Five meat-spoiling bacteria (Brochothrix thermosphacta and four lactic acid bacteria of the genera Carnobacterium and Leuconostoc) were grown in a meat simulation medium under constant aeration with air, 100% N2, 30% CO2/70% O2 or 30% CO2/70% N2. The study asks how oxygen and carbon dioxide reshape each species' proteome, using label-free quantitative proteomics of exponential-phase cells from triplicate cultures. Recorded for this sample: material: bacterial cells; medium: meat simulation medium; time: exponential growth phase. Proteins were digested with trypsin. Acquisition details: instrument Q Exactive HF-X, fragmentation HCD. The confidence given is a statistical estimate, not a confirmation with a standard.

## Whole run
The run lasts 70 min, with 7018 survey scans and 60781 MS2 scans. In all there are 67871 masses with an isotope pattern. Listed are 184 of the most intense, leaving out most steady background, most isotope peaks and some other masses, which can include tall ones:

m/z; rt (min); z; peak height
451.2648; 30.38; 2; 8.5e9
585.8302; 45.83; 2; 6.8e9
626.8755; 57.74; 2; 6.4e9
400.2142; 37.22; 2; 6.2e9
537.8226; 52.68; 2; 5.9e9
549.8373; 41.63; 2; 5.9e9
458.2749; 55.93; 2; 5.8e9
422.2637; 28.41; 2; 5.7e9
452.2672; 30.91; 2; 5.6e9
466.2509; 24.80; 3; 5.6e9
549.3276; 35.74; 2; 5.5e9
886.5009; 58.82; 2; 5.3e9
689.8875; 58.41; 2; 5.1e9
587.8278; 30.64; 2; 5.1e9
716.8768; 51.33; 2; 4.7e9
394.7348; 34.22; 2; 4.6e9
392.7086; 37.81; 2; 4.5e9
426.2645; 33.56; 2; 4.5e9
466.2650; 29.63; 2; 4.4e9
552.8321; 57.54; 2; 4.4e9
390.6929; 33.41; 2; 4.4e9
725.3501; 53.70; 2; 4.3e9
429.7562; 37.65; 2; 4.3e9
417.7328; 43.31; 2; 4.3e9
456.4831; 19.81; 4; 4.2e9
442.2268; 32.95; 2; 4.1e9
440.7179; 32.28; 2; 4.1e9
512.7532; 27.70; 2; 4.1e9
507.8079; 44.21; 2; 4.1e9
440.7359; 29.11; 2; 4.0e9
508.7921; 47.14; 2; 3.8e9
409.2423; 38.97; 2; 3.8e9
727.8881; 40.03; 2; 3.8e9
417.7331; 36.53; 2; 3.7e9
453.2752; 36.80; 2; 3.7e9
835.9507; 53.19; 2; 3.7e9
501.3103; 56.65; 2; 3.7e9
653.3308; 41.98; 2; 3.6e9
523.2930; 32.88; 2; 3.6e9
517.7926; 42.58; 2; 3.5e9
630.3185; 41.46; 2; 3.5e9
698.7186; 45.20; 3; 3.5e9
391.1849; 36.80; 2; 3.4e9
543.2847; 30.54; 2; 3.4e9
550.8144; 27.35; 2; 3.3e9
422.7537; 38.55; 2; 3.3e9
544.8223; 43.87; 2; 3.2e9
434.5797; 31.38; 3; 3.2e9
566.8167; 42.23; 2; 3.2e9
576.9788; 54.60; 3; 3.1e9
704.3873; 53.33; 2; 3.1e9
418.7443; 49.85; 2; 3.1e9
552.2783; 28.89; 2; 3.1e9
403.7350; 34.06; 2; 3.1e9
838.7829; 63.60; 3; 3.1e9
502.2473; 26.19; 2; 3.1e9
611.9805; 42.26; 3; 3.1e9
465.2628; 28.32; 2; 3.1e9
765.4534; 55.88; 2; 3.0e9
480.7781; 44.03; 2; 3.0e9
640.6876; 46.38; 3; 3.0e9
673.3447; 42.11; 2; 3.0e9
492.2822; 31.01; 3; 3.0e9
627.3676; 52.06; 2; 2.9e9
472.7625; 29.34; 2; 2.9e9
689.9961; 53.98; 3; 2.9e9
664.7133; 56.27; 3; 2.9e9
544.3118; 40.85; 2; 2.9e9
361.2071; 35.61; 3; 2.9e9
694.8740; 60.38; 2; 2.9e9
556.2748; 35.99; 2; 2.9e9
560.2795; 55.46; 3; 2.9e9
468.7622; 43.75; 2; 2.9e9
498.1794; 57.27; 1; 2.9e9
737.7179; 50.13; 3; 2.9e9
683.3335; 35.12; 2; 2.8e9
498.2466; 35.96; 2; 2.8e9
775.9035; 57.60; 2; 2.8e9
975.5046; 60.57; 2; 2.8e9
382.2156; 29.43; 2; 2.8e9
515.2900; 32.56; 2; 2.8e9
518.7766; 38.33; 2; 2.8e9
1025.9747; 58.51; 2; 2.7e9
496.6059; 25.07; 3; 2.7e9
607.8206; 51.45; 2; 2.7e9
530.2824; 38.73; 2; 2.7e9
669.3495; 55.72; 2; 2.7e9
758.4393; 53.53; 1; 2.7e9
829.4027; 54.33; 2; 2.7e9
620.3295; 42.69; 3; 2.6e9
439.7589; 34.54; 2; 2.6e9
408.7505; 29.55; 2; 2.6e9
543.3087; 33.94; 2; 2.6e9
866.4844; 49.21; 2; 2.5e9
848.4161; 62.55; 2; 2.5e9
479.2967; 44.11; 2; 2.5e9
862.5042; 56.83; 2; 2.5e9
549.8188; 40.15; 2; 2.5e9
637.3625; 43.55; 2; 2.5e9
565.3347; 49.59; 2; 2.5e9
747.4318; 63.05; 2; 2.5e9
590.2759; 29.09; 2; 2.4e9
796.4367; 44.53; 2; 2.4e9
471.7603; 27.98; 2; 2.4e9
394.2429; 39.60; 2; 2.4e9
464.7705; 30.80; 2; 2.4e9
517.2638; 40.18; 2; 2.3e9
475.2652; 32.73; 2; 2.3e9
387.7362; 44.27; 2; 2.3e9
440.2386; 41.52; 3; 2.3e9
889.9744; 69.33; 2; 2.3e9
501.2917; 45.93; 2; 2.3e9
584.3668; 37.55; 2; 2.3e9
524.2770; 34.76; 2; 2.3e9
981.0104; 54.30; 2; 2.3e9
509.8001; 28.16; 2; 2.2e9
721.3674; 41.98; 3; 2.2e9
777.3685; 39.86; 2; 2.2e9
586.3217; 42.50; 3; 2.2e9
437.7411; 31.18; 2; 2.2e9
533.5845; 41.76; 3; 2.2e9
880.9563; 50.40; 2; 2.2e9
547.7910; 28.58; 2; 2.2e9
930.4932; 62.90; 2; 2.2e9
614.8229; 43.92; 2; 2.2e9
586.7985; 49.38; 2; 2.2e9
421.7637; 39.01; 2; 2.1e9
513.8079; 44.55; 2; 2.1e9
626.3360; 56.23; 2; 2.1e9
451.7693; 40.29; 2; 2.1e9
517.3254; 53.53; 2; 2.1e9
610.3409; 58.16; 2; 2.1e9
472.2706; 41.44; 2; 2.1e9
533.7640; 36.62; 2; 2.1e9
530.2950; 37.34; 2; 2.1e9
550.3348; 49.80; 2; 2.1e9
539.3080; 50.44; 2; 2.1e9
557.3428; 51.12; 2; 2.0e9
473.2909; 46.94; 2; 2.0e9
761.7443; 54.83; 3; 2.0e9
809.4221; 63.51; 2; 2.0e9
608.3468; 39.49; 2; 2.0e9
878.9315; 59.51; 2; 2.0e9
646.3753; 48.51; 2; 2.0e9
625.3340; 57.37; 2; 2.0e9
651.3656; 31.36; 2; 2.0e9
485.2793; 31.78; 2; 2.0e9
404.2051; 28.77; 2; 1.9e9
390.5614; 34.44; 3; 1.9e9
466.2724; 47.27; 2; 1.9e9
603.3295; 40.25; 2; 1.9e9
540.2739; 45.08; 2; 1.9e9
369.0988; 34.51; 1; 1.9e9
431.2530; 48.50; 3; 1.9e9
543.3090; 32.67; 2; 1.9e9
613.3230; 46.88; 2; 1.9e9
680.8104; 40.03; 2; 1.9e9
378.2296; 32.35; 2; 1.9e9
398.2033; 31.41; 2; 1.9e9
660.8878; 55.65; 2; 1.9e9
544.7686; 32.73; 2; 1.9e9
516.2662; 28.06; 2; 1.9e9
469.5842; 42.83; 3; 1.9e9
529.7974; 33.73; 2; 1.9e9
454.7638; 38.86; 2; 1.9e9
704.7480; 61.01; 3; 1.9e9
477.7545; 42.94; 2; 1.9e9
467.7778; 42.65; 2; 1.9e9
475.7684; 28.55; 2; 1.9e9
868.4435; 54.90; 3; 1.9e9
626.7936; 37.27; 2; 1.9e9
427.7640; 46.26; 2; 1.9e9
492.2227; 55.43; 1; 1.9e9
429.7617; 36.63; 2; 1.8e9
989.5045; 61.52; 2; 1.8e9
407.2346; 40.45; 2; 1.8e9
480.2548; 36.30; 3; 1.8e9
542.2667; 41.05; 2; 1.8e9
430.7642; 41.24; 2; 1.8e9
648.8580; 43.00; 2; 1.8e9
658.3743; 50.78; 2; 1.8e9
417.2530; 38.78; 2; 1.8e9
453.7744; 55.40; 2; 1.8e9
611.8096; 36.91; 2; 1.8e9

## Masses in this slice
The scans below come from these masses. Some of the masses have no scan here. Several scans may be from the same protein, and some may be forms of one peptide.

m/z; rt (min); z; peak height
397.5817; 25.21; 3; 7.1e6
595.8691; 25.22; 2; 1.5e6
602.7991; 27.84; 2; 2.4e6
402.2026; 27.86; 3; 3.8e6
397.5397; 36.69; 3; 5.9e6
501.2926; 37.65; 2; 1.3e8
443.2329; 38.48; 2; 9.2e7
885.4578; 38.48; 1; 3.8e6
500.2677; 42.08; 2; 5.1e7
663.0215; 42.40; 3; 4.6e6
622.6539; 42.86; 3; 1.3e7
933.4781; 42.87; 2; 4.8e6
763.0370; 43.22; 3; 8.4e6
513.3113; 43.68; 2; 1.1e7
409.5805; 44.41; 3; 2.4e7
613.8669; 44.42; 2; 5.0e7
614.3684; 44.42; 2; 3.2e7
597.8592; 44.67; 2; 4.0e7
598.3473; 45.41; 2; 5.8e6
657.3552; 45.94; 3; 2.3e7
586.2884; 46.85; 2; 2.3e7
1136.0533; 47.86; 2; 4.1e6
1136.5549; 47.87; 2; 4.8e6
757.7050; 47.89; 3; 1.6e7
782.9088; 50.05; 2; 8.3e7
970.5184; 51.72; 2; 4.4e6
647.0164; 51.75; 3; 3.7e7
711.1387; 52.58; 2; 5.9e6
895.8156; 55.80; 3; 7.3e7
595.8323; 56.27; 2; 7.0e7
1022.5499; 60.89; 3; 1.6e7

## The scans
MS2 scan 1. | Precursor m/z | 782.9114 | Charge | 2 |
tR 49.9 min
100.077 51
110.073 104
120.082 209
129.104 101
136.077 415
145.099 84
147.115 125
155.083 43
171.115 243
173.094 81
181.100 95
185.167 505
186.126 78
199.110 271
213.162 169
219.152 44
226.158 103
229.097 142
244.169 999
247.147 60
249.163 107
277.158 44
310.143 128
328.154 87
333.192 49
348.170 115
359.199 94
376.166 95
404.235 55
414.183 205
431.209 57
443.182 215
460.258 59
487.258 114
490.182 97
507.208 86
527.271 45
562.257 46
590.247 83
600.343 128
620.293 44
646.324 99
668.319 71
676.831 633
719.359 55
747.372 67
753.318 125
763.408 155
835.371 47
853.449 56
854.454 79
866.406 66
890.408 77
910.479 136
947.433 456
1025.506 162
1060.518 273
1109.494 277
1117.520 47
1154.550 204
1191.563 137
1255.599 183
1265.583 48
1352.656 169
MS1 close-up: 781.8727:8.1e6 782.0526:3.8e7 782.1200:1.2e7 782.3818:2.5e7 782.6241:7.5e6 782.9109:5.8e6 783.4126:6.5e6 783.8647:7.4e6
Likeliest peptide: LVPTEDFYIQDPK - 99%
Peaks accounted for: imm F = 120.082 | y1-H2O+ = 129.104 | imm Y = 136.077 | y1+ = 147.115 | internal PT-CO = 171.115 | internal PT-H2O = 181.100 | a2+ = 185.167 | internal PT = 199.110 | b2+ = 213.162 | y2-H2O+ = 226.158 | y2+ = 244.169 | internal YI-CO = 249.163 | internal YI = 277.158 | internal PTE-H2O = 310.143 | internal PTE = 328.154 | y3+ = 359.199 | internal PTED = 443.182 | y4+ = 487.258 | y5+ = 600.343 | y11-NH3++ = 668.319 | y11++ = 676.831 | internal PTEDFY = 753.318 | y6+ = 763.408 | y7+ = 910.479 | y8+ = 1025.506 | y9+ = 1154.550 | y10+ = 1255.599 | y11+ = 1352.656

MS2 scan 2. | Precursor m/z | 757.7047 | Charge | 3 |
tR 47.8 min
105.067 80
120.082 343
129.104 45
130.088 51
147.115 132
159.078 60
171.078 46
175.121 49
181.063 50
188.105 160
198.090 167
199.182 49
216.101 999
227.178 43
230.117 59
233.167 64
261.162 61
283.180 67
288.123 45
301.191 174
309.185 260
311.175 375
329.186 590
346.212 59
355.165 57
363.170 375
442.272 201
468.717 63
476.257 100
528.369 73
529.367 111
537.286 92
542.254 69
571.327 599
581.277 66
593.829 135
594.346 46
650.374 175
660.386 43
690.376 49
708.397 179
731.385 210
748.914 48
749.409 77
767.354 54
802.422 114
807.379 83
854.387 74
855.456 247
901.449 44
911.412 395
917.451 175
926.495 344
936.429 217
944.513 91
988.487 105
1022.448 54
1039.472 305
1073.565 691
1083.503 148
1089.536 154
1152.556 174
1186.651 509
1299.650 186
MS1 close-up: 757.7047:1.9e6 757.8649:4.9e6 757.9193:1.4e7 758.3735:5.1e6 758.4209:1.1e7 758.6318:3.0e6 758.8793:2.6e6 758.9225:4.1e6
Likeliest peptide: NNHIDNVEFVTADAPEQMVK - 90%
Peaks accounted for: imm F = 120.082 | y1-H2O+ = 129.104 | y1-NH3+ = 130.088 | y1+ = 147.115 | b8++ = 468.717 | b9++ = 542.254 | y6+ = 731.385 | y7+ = 802.422 | b7+ = 807.379 | y8+ = 917.451 | b8+ = 936.429 | y9+ = 988.487 | b9+ = 1083.503 | y10+ = 1089.536
Looks chimeric with: SQFLQGSWNYER [z=2] - y1+ = 175.121 | b2+ = 216.101 | b3+ = 363.170 | b4+ = 476.257 | y4+ = 581.277 | y5+ = 767.354 | y6+ = 854.387 | y7+ = 911.412 | y8+ = 1039.472 | y9+ = 1152.556

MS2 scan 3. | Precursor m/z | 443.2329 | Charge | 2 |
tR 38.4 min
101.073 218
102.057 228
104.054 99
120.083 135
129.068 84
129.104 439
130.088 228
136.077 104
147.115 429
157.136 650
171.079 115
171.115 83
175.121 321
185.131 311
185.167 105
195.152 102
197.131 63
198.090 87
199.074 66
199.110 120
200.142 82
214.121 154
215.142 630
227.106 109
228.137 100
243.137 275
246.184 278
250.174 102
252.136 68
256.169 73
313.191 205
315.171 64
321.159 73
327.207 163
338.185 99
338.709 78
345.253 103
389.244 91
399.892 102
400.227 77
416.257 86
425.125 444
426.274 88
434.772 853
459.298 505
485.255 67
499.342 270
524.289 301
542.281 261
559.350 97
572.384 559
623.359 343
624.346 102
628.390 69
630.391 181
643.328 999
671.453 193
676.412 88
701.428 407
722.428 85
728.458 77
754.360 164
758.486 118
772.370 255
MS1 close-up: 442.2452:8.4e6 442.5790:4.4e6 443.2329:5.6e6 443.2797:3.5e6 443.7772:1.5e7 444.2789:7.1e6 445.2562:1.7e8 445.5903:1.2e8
Likeliest peptide: LETGFYR - 95%
Peaks accounted for: imm E = 102.057 | imm F = 120.083 | imm Y = 136.077 | y1+ = 175.121 | a2+ = 215.142 | b2+ = 243.137 | y2-NH3+ = 321.159 | y2+ = 338.185 | y3+ = 485.255 | y4+ = 542.281 | y5+ = 643.328 | y6-H2O+ = 754.360 | y6+ = 772.370
Looks chimeric with: ALAAAVIEK [z=2] - y1+ = 147.115 | b2+ = 185.131 | b3+ = 256.169 | b4+ = 327.207 | y3+ = 389.244 | y5+ = 559.350 | y6+ = 630.391 | y7+ = 701.428

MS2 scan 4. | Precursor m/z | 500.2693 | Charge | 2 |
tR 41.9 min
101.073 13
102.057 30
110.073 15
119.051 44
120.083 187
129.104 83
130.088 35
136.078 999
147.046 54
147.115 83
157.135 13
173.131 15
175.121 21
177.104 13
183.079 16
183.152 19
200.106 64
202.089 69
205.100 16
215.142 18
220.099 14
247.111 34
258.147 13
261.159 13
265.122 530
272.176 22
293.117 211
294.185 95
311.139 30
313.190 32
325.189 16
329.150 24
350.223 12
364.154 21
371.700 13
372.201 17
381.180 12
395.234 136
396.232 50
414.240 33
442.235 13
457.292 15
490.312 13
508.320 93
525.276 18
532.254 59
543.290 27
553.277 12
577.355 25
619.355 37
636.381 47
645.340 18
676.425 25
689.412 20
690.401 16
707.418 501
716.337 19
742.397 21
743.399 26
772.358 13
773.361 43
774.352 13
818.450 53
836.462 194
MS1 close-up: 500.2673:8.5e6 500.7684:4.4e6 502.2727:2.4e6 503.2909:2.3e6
Likeliest peptide: YEAQLTFK - 99%
Peaks accounted for: imm Q = 101.073 | imm E = 102.057 | imm F = 120.083 | y1-H2O+ = 129.104 | y1-NH3+ = 130.088 | imm Y = 136.078 | y1+ = 147.115 | internal AQ = 200.106 | internal LT = 215.142 | a2+ = 265.122 | b2+ = 293.117 | y2+ = 294.185 | internal EAQ-H2O = 311.139 | internal AQL = 313.190 | internal EAQ = 329.150 | b3+ = 364.154 | y3+ = 395.234 | internal AQLT = 414.240 | internal EAQL = 442.235 | y4-H2O+ = 490.312 | y4+ = 508.320 | y5-NH3+ = 619.355 | y5+ = 636.381 | y6-H2O+ = 689.412 | y6+ = 707.418 | y7-H2O+ = 818.450 | y7+ = 836.462

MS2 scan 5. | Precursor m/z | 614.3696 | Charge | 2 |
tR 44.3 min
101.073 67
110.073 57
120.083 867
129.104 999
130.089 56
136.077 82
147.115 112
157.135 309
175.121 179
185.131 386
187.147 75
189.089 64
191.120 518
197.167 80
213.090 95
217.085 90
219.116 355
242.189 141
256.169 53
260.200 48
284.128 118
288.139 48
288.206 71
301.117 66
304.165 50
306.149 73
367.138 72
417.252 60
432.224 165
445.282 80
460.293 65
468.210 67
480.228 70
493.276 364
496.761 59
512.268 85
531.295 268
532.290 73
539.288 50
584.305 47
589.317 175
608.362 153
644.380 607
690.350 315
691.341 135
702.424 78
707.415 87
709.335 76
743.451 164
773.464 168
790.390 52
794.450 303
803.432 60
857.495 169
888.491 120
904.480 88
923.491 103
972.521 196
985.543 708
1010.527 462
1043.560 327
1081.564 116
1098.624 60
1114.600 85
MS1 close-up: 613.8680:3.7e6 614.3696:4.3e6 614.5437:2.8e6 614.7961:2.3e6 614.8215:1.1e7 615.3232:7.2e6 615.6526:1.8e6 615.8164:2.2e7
Likeliest peptide: KLPDAIEIATR isolated at M+1 - 99%
Peaks accounted for: y1+ = 175.121 | b2+ = 242.189 | y4+ = 460.293 | y9++ = 493.276 | y6+ = 702.424 | y7+ = 773.464 | y8+ = 888.491 | y9+ = 985.543 | y10+ = 1098.624

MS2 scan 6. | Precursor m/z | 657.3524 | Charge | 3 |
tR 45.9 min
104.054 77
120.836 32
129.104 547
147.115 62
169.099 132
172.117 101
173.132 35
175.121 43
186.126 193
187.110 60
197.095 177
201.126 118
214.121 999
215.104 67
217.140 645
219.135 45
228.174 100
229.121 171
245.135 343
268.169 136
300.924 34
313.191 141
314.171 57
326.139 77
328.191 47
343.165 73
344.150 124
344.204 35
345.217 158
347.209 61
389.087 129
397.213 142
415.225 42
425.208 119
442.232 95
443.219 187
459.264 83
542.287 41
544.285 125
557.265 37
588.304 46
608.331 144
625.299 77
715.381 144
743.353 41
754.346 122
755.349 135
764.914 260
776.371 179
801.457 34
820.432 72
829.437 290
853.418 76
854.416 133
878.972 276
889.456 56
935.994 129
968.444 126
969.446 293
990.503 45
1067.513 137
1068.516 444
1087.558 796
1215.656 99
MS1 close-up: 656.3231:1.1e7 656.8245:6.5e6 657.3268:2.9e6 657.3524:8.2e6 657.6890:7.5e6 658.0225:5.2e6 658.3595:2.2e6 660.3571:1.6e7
Likeliest peptide: VNVEVDVKPTLGMENPTK - 90%
Peaks accounted for: imm M = 104.054 | y1-H2O+ = 129.104 | y1+ = 147.115 | a2+ = 186.126 | internal VD-CO = 187.110 | b2-NH3+ = 197.095 | internal VE-CO = 201.126 | b2+ = 214.121 | internal VD = 215.104 | internal VK = 228.174 | internal VE = 229.121 | b3+ = 313.191 | internal EVD-H2O = 326.139 | y3-NH3+ = 328.191 | internal NVE = 343.165 | internal EVD = 344.150 | y3+ = 345.217 | b4-NH3+ = 425.208 | b4+ = 442.232 | internal VEVD = 443.219 | y4+ = 459.264 | y10++ = 544.285 | y5+ = 588.304 | y11++ = 608.331 | y13++ = 715.381 | y14++ = 764.914 | y7+ = 776.371 | y15-H2O++ = 820.432 | y15++ = 829.437 | y16++ = 878.972 | y8+ = 889.456 | y17++ = 935.994 | y9+ = 990.503 | y10+ = 1087.558 | y11+ = 1215.656
Looks chimeric with: MIVDVEYDATR [z=2] - y1+ = 175.121 | b2+ = 245.135 | b3+ = 344.204 | y3+ = 347.209 | y5+ = 625.299 | y6+ = 754.346 | y7+ = 853.418 | y8+ = 968.444 | y9+ = 1067.513

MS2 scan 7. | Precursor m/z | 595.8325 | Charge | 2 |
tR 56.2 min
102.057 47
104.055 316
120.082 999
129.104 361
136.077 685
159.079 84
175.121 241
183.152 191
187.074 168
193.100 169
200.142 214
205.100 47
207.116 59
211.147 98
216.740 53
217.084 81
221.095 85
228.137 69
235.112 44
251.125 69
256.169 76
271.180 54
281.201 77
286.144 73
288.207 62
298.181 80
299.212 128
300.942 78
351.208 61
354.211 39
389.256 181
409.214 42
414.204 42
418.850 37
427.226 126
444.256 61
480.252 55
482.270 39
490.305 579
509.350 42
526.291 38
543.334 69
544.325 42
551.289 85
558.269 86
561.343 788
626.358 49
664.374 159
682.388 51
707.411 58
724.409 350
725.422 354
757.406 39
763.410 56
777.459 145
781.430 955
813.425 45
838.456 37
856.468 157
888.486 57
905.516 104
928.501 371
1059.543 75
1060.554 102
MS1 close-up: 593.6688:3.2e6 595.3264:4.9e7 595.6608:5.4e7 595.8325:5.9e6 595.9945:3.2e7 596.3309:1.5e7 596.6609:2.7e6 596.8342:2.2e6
Likeliest peptide: DAVQILAEGFK - 99%
Peaks accounted for: imm E = 102.057 | imm F = 120.082 | y1-H2O+ = 129.104 | a2+ = 159.079 | b2+ = 187.074 | b3+ = 286.144 | y3+ = 351.208 | b4+ = 414.204 | y8-H2O++ = 444.256 | y4+ = 480.252 | y5+ = 551.289 | y6+ = 664.374 | y7+ = 777.459 | y8-NH3+ = 888.486 | y8+ = 905.516
Looks chimeric with: AKVPLSEMFGYATTLR [z=3] - y1+ = 175.121 | b2+ = 200.142 | y2+ = 288.207 | b3+ = 299.212 | y3+ = 389.256 | y4+ = 490.305 | b5+ = 509.350 | y5+ = 561.343 | y6+ = 724.409 | y7+ = 781.430 | b8+ = 856.468 | y8+ = 928.501 | y9+ = 1059.543

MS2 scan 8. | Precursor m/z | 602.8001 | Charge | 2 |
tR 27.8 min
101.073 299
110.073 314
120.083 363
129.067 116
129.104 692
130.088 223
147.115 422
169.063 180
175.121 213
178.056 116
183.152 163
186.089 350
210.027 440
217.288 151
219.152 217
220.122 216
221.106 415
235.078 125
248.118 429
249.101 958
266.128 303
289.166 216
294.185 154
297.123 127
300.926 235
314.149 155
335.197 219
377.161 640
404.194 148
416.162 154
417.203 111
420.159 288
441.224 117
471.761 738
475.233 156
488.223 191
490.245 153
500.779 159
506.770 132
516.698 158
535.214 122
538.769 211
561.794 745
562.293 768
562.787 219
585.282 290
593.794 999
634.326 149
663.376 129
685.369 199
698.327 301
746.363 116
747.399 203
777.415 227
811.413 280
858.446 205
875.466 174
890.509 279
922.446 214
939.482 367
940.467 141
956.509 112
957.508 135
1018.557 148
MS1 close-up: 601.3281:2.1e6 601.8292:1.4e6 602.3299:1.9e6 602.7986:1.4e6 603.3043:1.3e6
Likeliest peptide: QHQIEQM(ox)FK - 99%
Peaks accounted for: a1+ = 101.073 | imm H = 110.073 | imm F = 120.083 | y1-H2O+ = 129.104 | y1-NH3+ = 130.088 | y1+ = 147.115 | b2-H2O+ = 248.118 | b2-NH3+ = 249.101 | b2+ = 266.128 | y2+ = 294.185 | b3-NH3+ = 377.161 | y3+ = 441.224 | b4-NH3+ = 490.245 | y8-CH4SO++ = 506.770 | y8++ = 538.769 | parent-H2O++ = 593.794 | y5-CH4SO+ = 634.326 | y5+ = 698.327 | b6-H2O+ = 746.363 | y6+ = 811.413 | y7-NH3+ = 922.446

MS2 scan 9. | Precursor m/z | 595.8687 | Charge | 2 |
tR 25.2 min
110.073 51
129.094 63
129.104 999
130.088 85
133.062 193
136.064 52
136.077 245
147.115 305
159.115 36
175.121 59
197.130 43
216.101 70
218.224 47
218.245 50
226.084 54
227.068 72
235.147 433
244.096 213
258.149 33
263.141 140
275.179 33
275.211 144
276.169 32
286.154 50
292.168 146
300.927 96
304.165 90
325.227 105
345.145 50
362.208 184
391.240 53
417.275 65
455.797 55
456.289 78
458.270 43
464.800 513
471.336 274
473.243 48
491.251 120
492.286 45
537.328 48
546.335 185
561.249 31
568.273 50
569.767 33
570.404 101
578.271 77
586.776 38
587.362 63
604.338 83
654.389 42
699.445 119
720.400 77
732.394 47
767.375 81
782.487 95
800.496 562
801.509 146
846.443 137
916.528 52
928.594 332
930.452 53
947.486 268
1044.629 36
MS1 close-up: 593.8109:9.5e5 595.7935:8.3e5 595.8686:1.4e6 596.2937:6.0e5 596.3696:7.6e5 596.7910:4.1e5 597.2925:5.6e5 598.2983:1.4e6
Likeliest peptide: VYKTEVPVKK - 99%
Peaks accounted for: y1-H2O+ = 129.104 | y1-NH3+ = 130.088 | imm Y = 136.077 | y1+ = 147.115 | internal VP = 197.130 | a2+ = 235.147 | b2+ = 263.141 | y2+ = 275.211 | internal YK = 292.168 | internal PVK = 325.227 | b3+ = 391.240 | y8-H2O++ = 455.797 | y8-NH3++ = 456.289 | y8++ = 464.800 | y4+ = 471.336 | b4+ = 492.286 | y9-H2O++ = 537.328 | y9++ = 546.335 | y5+ = 570.404 | parent-NH3++ = 587.362 | y6+ = 699.445 | b6+ = 720.400 | y7-H2O+ = 782.487 | y7+ = 800.496 | b8+ = 916.528 | y8+ = 928.594 | b9+ = 1044.629
Looks chimeric with: DQTNQLESQK [z=2] - b2+ = 244.096 | b3+ = 345.145 | y3+ = 362.208 | y4+ = 491.251 | y5+ = 604.338 | y6+ = 732.394 | y7+ = 846.443 | y8+ = 947.486

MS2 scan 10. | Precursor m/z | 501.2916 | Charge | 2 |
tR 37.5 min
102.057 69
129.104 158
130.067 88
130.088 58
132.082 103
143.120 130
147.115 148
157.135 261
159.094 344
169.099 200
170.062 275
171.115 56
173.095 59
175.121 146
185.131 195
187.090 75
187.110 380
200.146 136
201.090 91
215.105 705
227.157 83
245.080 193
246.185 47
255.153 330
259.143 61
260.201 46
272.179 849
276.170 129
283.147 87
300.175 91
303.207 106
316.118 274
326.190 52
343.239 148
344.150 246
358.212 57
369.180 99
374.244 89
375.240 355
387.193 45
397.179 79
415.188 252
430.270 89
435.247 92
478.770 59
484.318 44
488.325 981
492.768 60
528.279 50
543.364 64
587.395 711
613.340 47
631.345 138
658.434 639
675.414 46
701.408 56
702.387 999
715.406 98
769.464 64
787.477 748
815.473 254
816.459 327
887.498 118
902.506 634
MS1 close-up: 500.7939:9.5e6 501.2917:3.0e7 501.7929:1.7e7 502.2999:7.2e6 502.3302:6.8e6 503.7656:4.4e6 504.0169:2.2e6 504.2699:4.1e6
Likeliest peptide: VDEAVIVTR - 99%
Peaks accounted for: imm E = 102.057 | internal AV-CO = 143.120 | internal AV = 171.115 | internal EA-CO = 173.095 | y1+ = 175.121 | a2+ = 187.110 | internal EA = 201.090 | b2+ = 215.105 | internal DE = 245.080 | y2-NH3+ = 259.143 | y2+ = 276.170 | internal DEA = 316.118 | b3+ = 344.150 | y3-NH3+ = 358.212 | y3+ = 375.240 | a4+ = 387.193 | b4-H2O+ = 397.179 | b4+ = 415.188 | y4+ = 488.325 | y5+ = 587.395 | y6+ = 658.434 | y7-H2O+ = 769.464 | y7+ = 787.477 | y8+ = 902.506
Looks chimeric with: IATGDISPVK [z=2] - y1+ = 147.115 | b2+ = 185.131 | y2+ = 246.185 | y3+ = 343.239 | y4+ = 430.270 | y7+ = 715.406 | y8+ = 816.459 | y9+ = 887.498

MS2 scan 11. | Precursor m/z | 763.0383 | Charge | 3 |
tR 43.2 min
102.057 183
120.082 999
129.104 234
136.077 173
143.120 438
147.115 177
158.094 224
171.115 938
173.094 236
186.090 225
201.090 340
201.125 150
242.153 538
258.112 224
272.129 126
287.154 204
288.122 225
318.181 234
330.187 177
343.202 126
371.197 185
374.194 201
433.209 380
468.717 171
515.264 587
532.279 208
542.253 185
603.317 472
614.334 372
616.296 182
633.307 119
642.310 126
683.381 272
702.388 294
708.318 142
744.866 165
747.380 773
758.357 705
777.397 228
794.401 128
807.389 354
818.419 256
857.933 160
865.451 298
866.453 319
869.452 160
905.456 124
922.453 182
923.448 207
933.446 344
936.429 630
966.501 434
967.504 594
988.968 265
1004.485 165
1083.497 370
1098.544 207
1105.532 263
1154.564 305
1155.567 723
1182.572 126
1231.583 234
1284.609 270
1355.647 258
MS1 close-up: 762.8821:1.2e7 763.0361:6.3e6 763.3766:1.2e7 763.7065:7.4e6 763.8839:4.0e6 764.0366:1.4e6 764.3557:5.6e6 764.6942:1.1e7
Against scan 2, the neutral mass is about 16.00 Da heavier. Recurring here: scan 2's b7+, b8+, b8++, b9+, b9++ and y1+. Shifted by that mass: that scan's y6+ to 747.380, y7+ to 818.419, y8+ to 933.446, y9+ to 1004.485, y10+ to 1105.532.
Likeliest peptide: NNHIDNVEFVTADAPEQM(ox)VK - 99%
Peaks accounted for: imm E = 102.057 | imm F = 120.082 | y1-H2O+ = 129.104 | y1+ = 147.115 | internal ADA = 258.112 | internal TAD = 288.122 | y6++ = 374.194 | b8++ = 468.717 | b9++ = 542.253 | b11-H2O++ = 633.307 | b11++ = 642.310 | y6-CH4SO+ = 683.381 | b6+ = 708.318 | y6+ = 747.380 | b7+ = 807.389 | y7+ = 818.419 | y8-CH4SO+ = 869.452 | y8+ = 933.446 | b8+ = 936.429 | y9+ = 1004.485 | b9+ = 1083.497 | y10+ = 1105.532 | b10+ = 1182.572
Looks chimeric with: VAAEGMTYVAVDGNK [z=2] - b2+ = 171.115 | b3+ = 242.153 | y3+ = 318.181 | b4+ = 371.197 | y4+ = 433.209 | y5+ = 532.279 | y6+ = 603.317 | y7+ = 702.388 | y8+ = 865.451 | y9+ = 966.501 | y11+ = 1154.564

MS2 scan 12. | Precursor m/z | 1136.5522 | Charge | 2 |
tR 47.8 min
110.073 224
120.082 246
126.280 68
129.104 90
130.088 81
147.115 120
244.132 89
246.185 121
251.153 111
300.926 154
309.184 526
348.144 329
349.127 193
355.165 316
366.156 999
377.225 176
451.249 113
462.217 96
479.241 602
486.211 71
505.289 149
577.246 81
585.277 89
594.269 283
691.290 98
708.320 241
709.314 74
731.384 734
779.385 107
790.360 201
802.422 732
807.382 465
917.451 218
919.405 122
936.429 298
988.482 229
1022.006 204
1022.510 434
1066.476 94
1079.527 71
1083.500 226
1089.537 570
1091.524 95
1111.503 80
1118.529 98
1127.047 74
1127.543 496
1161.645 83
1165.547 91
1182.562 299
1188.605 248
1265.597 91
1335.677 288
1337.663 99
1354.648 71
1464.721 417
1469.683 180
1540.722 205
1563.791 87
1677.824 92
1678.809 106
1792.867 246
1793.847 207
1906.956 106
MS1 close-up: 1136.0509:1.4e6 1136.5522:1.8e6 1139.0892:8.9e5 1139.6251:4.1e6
Likeliest peptide: NNHIDNVEFVTADAPEQMVK isolated at M+1 - 99%
Peaks accounted for: imm H = 110.073 | imm F = 120.082 | y1-H2O+ = 129.104 | y1-NH3+ = 130.088 | y1+ = 147.115 | y2+ = 246.185 | internal HI = 251.153 | b3-H2O+ = 348.144 | b3-NH3+ = 349.127 | internal PEQ = 355.165 | b3+ = 366.156 | y3+ = 377.225 | a4+ = 451.249 | b4-NH3+ = 462.217 | b4+ = 479.241 | internal PEQM = 486.211 | y4+ = 505.289 | b5-NH3+ = 577.246 | internal PEQMV = 585.277 | b5+ = 594.269 | b6-NH3+ = 691.290 | b6+ = 708.320 | y6+ = 731.384 | a7+ = 779.385 | b7-NH3+ = 790.360 | y7+ = 802.422 | b7+ = 807.382 | y8+ = 917.451 | b8-NH3+ = 919.405 | b8+ = 936.429 | y9+ = 988.482 | y18++ = 1022.006 | y18++ isotope = 1022.510 | b9-NH3+ = 1066.476 | b9+ = 1083.500 | y10+ = 1089.537 | parent-H2O++ = 1127.047 | parent-NH3++ = 1127.543 | b10-NH3+ = 1165.547 | b10+ = 1182.562 | y11+ = 1188.605 | b11-H2O+ = 1265.597 | y12+ = 1335.677 | b12+ = 1354.648 | y13+ = 1464.721 | b13+ = 1469.683 | b14+ = 1540.722 | y14+ = 1563.791 | y15+ = 1677.824 | y16+ = 1792.867

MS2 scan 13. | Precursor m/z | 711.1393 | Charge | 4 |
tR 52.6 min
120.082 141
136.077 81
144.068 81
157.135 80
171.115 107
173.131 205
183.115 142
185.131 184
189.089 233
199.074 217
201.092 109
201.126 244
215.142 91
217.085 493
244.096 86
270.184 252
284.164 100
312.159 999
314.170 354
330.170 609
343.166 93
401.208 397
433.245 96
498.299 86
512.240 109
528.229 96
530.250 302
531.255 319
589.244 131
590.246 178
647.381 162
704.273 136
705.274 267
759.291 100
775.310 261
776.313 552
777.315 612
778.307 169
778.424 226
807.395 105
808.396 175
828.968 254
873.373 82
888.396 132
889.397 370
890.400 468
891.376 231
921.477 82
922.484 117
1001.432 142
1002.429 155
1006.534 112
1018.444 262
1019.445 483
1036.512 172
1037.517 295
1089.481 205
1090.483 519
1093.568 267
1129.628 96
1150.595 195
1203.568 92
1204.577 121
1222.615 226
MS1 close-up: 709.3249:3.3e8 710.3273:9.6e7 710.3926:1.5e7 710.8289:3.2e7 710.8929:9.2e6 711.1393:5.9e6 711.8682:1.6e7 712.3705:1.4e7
Likeliest peptide: unknown

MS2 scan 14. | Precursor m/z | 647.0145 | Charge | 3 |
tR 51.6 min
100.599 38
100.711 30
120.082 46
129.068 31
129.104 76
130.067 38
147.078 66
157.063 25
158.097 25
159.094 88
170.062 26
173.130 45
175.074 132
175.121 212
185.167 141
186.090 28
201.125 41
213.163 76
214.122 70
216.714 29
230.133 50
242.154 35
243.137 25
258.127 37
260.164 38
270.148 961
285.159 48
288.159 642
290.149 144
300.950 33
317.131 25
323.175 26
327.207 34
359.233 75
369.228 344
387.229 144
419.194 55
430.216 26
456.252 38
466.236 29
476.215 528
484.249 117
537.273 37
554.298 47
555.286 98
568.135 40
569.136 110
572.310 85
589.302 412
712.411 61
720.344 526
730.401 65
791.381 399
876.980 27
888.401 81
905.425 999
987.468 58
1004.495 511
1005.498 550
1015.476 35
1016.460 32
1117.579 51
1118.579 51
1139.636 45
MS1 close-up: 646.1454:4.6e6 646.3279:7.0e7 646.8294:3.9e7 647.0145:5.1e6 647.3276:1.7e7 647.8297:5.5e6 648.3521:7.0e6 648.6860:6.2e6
Likeliest peptide: WAEDGLKPNVVFVDPPR - 90%
Peaks accounted for: imm F = 120.082 | y1-NH3+ = 158.097 | imm W = 159.094 | y1+ = 175.121 | a2+ = 230.133 | b2+ = 258.127 | y3+ = 369.228 | y6+ = 730.401 | y16++ = 876.980 | y10+ = 1139.636
Looks chimeric with: SSIVNAMLGEDR [z=2] - b2+ = 175.074 | b3+ = 288.159 | y2+ = 290.149 | b4+ = 387.229 | y3+ = 419.194 | y4+ = 476.215 | b6+ = 572.310 | y5+ = 589.302 | y6+ = 720.344 | y7+ = 791.381 | y8+ = 905.425 | y9+ = 1004.495 | y10+ = 1117.579

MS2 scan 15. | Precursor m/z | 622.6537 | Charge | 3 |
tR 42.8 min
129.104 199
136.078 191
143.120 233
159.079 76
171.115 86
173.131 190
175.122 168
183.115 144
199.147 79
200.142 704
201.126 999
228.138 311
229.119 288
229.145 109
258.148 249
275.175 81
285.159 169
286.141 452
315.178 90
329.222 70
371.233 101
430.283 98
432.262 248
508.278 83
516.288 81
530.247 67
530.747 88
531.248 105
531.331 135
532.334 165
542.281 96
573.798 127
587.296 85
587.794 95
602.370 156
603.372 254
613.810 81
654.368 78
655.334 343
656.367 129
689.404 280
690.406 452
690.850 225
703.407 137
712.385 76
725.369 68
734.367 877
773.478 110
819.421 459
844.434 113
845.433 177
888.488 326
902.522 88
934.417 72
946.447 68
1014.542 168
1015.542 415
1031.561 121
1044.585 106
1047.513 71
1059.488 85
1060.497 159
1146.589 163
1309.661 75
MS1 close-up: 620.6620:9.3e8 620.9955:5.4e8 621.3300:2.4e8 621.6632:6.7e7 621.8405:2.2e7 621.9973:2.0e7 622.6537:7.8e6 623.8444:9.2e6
Likeliest peptide: DLGISAYDEETNKGVVR - 99%
Peaks accounted for: imm Y = 136.078 | internal LG-CO = 143.120 | internal SA = 159.079 | internal LG = 171.115 | y1+ = 175.122 | internal VV = 199.147 | a2+ = 201.126 | b2+ = 229.119 | a3+ = 258.148 | b3+ = 286.141 | internal LGIS = 371.233 | y4+ = 430.283 | y9++ = 516.288 | y10++ = 573.798 | y11++ = 655.334 | y12++ = 690.850 | y13-H2O++ = 725.369 | y13++ = 734.367 | y7+ = 773.478 | y15++ = 819.421 | y8+ = 902.522 | y9-NH3+ = 1014.542 | y9+ = 1031.561 | y10+ = 1146.589 | y11+ = 1309.661

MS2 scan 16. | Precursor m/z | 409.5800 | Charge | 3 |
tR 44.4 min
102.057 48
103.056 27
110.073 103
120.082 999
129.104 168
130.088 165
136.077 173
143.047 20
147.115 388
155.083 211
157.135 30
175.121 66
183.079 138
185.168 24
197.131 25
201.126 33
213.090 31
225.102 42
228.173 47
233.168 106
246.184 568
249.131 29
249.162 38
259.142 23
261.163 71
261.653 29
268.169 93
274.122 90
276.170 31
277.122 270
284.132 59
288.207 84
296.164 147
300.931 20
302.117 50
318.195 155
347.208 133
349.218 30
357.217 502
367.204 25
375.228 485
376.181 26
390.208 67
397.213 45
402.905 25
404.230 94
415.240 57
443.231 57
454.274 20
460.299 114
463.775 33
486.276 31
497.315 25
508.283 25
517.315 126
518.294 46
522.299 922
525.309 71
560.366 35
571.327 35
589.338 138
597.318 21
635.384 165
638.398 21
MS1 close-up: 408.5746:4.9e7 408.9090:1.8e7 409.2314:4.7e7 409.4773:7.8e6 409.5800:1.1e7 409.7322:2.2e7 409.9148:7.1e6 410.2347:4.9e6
Likeliest peptide: KLPDAIEIATR - 90%
Peaks accounted for: imm E = 102.057 | y1+ = 175.121 | y2-NH3+ = 259.142 | y2+ = 276.170 | y3+ = 347.208 | b4+ = 454.274 | a5+ = 497.315 | b5-NH3+ = 508.283 | b10-NH3++ = 518.294 | b5+ = 525.309 | y5-H2O+ = 571.327 | y5+ = 589.338 | b6+ = 638.398

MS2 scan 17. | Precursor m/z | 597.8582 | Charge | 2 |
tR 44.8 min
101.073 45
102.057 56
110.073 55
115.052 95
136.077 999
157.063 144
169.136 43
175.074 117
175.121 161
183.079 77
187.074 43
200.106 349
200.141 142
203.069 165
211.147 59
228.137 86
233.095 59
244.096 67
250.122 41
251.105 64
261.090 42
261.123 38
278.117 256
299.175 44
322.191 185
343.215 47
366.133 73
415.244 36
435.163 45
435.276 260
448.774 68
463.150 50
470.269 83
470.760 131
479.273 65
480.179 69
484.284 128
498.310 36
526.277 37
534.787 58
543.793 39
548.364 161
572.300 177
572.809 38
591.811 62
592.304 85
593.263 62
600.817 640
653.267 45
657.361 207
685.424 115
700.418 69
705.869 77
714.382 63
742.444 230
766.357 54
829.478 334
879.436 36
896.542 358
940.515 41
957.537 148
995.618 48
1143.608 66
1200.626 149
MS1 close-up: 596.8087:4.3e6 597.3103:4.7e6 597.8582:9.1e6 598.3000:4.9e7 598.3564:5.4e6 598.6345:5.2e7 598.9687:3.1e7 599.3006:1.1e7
Likeliest peptide: AQVPVQLINGR - 90%
Peaks accounted for: imm Q = 101.073 | y1+ = 175.121 | b2-NH3+ = 183.079 | b2+ = 200.106 | b3+ = 299.175 | y8++ = 448.774 | y9++ = 498.310 | y6+ = 700.418 | y8+ = 896.542 | y9+ = 995.618
Looks chimeric with: SDYNLGGEQSGHIIFR [z=3] - b2+ = 203.069 | y2+ = 322.191 | b3+ = 366.133 | y3+ = 435.276 | b4+ = 480.179 | y4+ = 548.364 | b5+ = 593.263 | y5+ = 685.424 | y6+ = 742.444 | y7+ = 829.478 | y8+ = 957.537 | y10+ = 1143.608 | y11+ = 1200.626

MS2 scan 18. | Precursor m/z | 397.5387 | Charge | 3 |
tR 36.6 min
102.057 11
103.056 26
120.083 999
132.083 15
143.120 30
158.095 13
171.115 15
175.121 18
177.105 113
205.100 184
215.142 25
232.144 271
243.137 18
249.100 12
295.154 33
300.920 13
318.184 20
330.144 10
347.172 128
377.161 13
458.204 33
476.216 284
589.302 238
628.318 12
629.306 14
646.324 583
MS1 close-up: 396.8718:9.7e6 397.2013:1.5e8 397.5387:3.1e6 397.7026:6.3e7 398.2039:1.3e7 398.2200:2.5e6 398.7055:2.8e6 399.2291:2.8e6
Likeliest peptide: QHQIEQMFK isolated at M+2 - 40%
Peaks accounted for: imm F = 120.083 | b2-NH3+ = 249.100 | b3-NH3+ = 377.161

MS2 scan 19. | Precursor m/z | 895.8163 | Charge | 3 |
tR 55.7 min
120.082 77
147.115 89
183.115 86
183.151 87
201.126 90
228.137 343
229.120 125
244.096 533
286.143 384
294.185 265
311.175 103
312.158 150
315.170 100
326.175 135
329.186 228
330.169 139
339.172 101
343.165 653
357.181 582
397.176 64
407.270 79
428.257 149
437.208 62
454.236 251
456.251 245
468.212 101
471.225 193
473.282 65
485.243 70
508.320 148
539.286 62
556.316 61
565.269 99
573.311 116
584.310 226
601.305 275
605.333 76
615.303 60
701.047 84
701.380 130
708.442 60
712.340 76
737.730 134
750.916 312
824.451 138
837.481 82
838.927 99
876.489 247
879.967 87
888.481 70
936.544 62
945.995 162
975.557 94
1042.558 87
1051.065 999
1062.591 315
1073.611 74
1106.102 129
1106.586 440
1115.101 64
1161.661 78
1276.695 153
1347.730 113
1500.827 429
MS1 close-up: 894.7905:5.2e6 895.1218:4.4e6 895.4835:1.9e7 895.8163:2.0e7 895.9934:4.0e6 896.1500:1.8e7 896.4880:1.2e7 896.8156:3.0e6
Likeliest peptide: IDGAVQPIDQFPQTTHVESITIFK isolated at M+1 - 99%
Peaks accounted for: imm F = 120.082 | y1+ = 147.115 | a2+ = 201.126 | internal VQ = 228.137 | b2+ = 229.120 | internal DQ = 244.096 | b3+ = 286.143 | y2+ = 294.185 | internal ESI-H2O = 312.158 | internal PID = 326.175 | a4+ = 329.186 | internal ESI = 330.169 | b4-H2O+ = 339.172 | internal DGAV = 343.165 | b4+ = 357.181 | y3+ = 407.270 | a5+ = 428.257 | internal QPID = 454.236 | b5+ = 456.251 | y4+ = 508.320 | a6+ = 556.316 | b6+ = 584.310 | internal PIDQF = 601.305 | y6+ = 708.442 | y13++ = 750.916 | y14++ = 824.451 | y7+ = 837.481 | y15-NH3++ = 879.967 | y15++ = 888.481 | y8+ = 936.544 | y16++ = 945.995 | y18-NH3++ = 1042.558 | y18++ = 1051.065 | y9+ = 1073.611 | y19-NH3++ = 1106.586 | y19++ = 1115.101 | y13+ = 1500.827

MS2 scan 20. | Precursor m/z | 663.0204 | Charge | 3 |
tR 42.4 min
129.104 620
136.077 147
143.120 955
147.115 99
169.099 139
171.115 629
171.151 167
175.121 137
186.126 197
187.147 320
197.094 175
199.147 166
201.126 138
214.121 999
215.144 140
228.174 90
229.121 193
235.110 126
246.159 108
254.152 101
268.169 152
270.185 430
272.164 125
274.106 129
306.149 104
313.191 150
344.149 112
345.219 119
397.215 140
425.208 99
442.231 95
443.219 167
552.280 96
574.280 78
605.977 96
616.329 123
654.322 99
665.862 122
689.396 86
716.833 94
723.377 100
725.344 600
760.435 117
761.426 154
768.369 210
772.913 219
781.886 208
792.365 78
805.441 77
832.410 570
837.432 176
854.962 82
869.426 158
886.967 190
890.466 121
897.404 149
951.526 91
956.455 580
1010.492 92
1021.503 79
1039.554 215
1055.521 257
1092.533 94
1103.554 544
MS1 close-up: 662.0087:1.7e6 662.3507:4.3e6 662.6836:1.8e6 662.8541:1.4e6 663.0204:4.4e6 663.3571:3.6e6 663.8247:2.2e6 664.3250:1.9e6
Likeliest peptide: VNVEVDVKPTLGM(ox)ENPTK isolated at M+1 - 99%
Peaks accounted for: y1-H2O+ = 129.104 | y1+ = 147.115 | a2+ = 186.126 | b2-NH3+ = 197.094 | b2+ = 214.121 | internal TLG-H2O = 254.152 | internal TLG = 272.164 | b3+ = 313.191 | internal EVD = 344.149 | y3+ = 345.219 | b4-NH3+ = 425.208 | b4+ = 442.231 | internal VEVD = 443.219 | y10++ = 552.280 | y11++ = 616.329 | y12++ = 665.862 | y13++ = 723.377 | y14++ = 772.913 | y7+ = 792.365 | y15-CH4SO++ = 805.441 | y15++ = 837.432 | y16++ = 886.967 | y10-CH4SO+ = 1039.554 | y10+ = 1103.554

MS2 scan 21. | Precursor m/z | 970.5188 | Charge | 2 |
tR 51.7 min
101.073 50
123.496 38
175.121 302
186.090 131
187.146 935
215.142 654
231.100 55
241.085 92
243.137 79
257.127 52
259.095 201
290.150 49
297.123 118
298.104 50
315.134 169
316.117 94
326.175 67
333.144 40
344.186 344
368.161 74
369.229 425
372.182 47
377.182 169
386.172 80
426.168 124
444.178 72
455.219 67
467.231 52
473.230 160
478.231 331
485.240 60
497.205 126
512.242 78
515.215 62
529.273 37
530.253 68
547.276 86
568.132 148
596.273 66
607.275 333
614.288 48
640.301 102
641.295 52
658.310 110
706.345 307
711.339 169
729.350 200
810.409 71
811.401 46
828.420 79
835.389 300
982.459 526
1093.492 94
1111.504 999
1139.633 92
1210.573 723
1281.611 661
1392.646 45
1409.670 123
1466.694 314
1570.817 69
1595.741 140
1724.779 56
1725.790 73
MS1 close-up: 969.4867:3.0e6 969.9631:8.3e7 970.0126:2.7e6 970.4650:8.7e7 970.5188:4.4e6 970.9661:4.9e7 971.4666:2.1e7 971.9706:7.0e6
Likeliest peptide: unassigned

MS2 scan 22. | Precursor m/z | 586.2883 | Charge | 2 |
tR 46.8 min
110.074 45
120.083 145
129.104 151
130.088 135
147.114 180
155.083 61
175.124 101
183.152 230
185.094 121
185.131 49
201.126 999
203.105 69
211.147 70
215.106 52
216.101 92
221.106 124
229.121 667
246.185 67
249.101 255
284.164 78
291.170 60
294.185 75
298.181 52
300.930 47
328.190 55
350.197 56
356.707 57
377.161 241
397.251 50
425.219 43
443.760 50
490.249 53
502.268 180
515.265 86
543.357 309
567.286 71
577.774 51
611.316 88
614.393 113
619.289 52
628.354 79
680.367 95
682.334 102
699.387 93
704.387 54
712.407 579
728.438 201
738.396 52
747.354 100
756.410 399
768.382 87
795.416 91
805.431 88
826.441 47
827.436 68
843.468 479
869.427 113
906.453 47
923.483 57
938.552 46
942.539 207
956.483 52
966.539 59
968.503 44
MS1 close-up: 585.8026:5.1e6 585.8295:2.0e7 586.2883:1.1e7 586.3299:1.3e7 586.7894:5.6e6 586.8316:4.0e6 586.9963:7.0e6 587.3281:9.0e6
Likeliest peptide: (pyro)-QHQIEQMFK - 99%
Peaks accounted for: imm H = 110.074 | imm F = 120.083 | y1-H2O+ = 129.104 | y1-NH3+ = 130.088 | y1+ = 147.114 | a2+ = 221.106 | b2+ = 249.101 | y2+ = 294.185 | b3+ = 377.161 | y3+ = 425.219 | b4+ = 490.249 | parent-NH3++ = 577.774 | b5+ = 619.289 | y5+ = 682.334 | b6+ = 747.354 | y6+ = 795.416 | y7-NH3+ = 906.453 | y7+ = 923.483
Looks chimeric with: DLVDNAPSIVK [z=2] - b2+ = 229.121 | y2+ = 246.185 | b3+ = 328.190 | y5+ = 543.357 | y6+ = 614.393 | y7+ = 728.438 | y8+ = 843.468 | y9+ = 942.539

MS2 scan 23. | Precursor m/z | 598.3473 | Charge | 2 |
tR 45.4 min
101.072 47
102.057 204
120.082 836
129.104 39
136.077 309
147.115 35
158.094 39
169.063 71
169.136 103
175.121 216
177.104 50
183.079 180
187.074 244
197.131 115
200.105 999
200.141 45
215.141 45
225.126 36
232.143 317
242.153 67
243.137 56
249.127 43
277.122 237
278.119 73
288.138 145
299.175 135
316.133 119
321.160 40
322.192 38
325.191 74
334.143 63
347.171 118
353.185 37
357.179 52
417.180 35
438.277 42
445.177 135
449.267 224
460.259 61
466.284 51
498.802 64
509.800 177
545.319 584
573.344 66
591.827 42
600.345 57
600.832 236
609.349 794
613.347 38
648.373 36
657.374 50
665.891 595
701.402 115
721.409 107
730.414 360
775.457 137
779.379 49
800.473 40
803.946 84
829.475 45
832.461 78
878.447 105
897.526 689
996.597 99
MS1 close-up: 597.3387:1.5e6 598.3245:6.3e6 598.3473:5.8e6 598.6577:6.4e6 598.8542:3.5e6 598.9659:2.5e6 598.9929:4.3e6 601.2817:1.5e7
Compared with scan 17, this peptide measures about 0.98 Da heavier. Recurring here: scan 17's b2+, b3+ and y1+. Shifted by that mass, divided by the ion's charge: that scan's y6+ to 701.402, y8+ to 897.526, y8++ to 449.267, y9+ to 996.597, y9++ to 498.802.
Likeliest peptide: AQVPVQLIN(deam)GR - 99%
Peaks accounted for: imm Q = 101.072 | y1-NH3+ = 158.094 | y1+ = 175.121 | b2-NH3+ = 183.079 | b2+ = 200.105 | y2+ = 232.143 | b3+ = 299.175 | internal QVP = 325.191 | y3+ = 347.171 | internal PVQL = 438.277 | y8++ = 449.267 | y4+ = 460.259 | y9++ = 498.802 | y5+ = 573.344 | y6+ = 701.402 | y7+ = 800.473 | y8+ = 897.526 | y9+ = 996.597

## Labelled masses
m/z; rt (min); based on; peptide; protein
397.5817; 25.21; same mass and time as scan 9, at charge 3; VYKTEVPVKK; rlmD
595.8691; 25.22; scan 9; VYKTEVPVKK; rlmD
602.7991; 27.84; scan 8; QHQIEQM(ox)FK; rlmD
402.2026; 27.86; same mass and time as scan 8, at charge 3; QHQIEQM(ox)FK; rlmD
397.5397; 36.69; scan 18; QHQIEQMFK isolated at M+2 (only a guess); rlmD, if the peptide is right
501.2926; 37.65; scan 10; VDEAVIVTR; rlmD
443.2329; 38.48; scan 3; LETGFYR; rlmD
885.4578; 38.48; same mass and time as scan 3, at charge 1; LETGFYR; rlmD
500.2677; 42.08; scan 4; YEAQLTFK; rlmD
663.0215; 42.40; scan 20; VNVEVDVKPTLGM(ox)ENPTK isolated at M+1; rlmD
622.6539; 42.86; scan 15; DLGISAYDEETNKGVVR; rlmD
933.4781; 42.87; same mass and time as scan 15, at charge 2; DLGISAYDEETNKGVVR; rlmD
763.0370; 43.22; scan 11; NNHIDNVEFVTADAPEQM(ox)VK; rlmD
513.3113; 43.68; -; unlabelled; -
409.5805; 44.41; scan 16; KLPDAIEIATR; rlmD
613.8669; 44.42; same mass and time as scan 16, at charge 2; KLPDAIEIATR; rlmD
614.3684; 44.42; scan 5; KLPDAIEIATR isolated at M+1; rlmD
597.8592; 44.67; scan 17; AQVPVQLINGR; rlmD
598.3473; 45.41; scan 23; AQVPVQLIN(deam)GR; rlmD
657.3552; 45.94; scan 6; VNVEVDVKPTLGMENPTK; rlmD
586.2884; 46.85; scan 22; (pyro)-QHQIEQMFK; rlmD
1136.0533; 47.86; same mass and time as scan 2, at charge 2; NNHIDNVEFVTADAPEQMVK; rlmD
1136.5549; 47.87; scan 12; NNHIDNVEFVTADAPEQMVK isolated at M+1; rlmD
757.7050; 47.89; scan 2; NNHIDNVEFVTADAPEQMVK; rlmD
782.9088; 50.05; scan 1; LVPTEDFYIQDPK; rlmD
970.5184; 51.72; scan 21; unlabelled; -
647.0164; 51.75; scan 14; WAEDGLKPNVVFVDPPR; rlmD
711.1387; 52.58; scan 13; unlabelled; -
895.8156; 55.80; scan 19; IDGAVQPIDQFPQTTHVESITIFK isolated at M+1; rlmD
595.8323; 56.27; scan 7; DAVQILAEGFK; rlmD
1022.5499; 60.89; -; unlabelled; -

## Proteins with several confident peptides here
- Scans 1, 2, 3, 4, 5, 6, 7, 8, 9, 10, 11, 12, 14, 15, 16, 17, 19, 20, 22 and 23: 14 peptides of 23S rRNA (Uracil(1939)-C(5))-methyltransferase RlmD (rlmD, A0AB35G1W6). These scans cover residues 7-16, 100-116, 118-135, 140-157, 163-184, 189-205, 228-238, 358-394 and 426-460 of its 464 residues. Scan 18 may belong here too.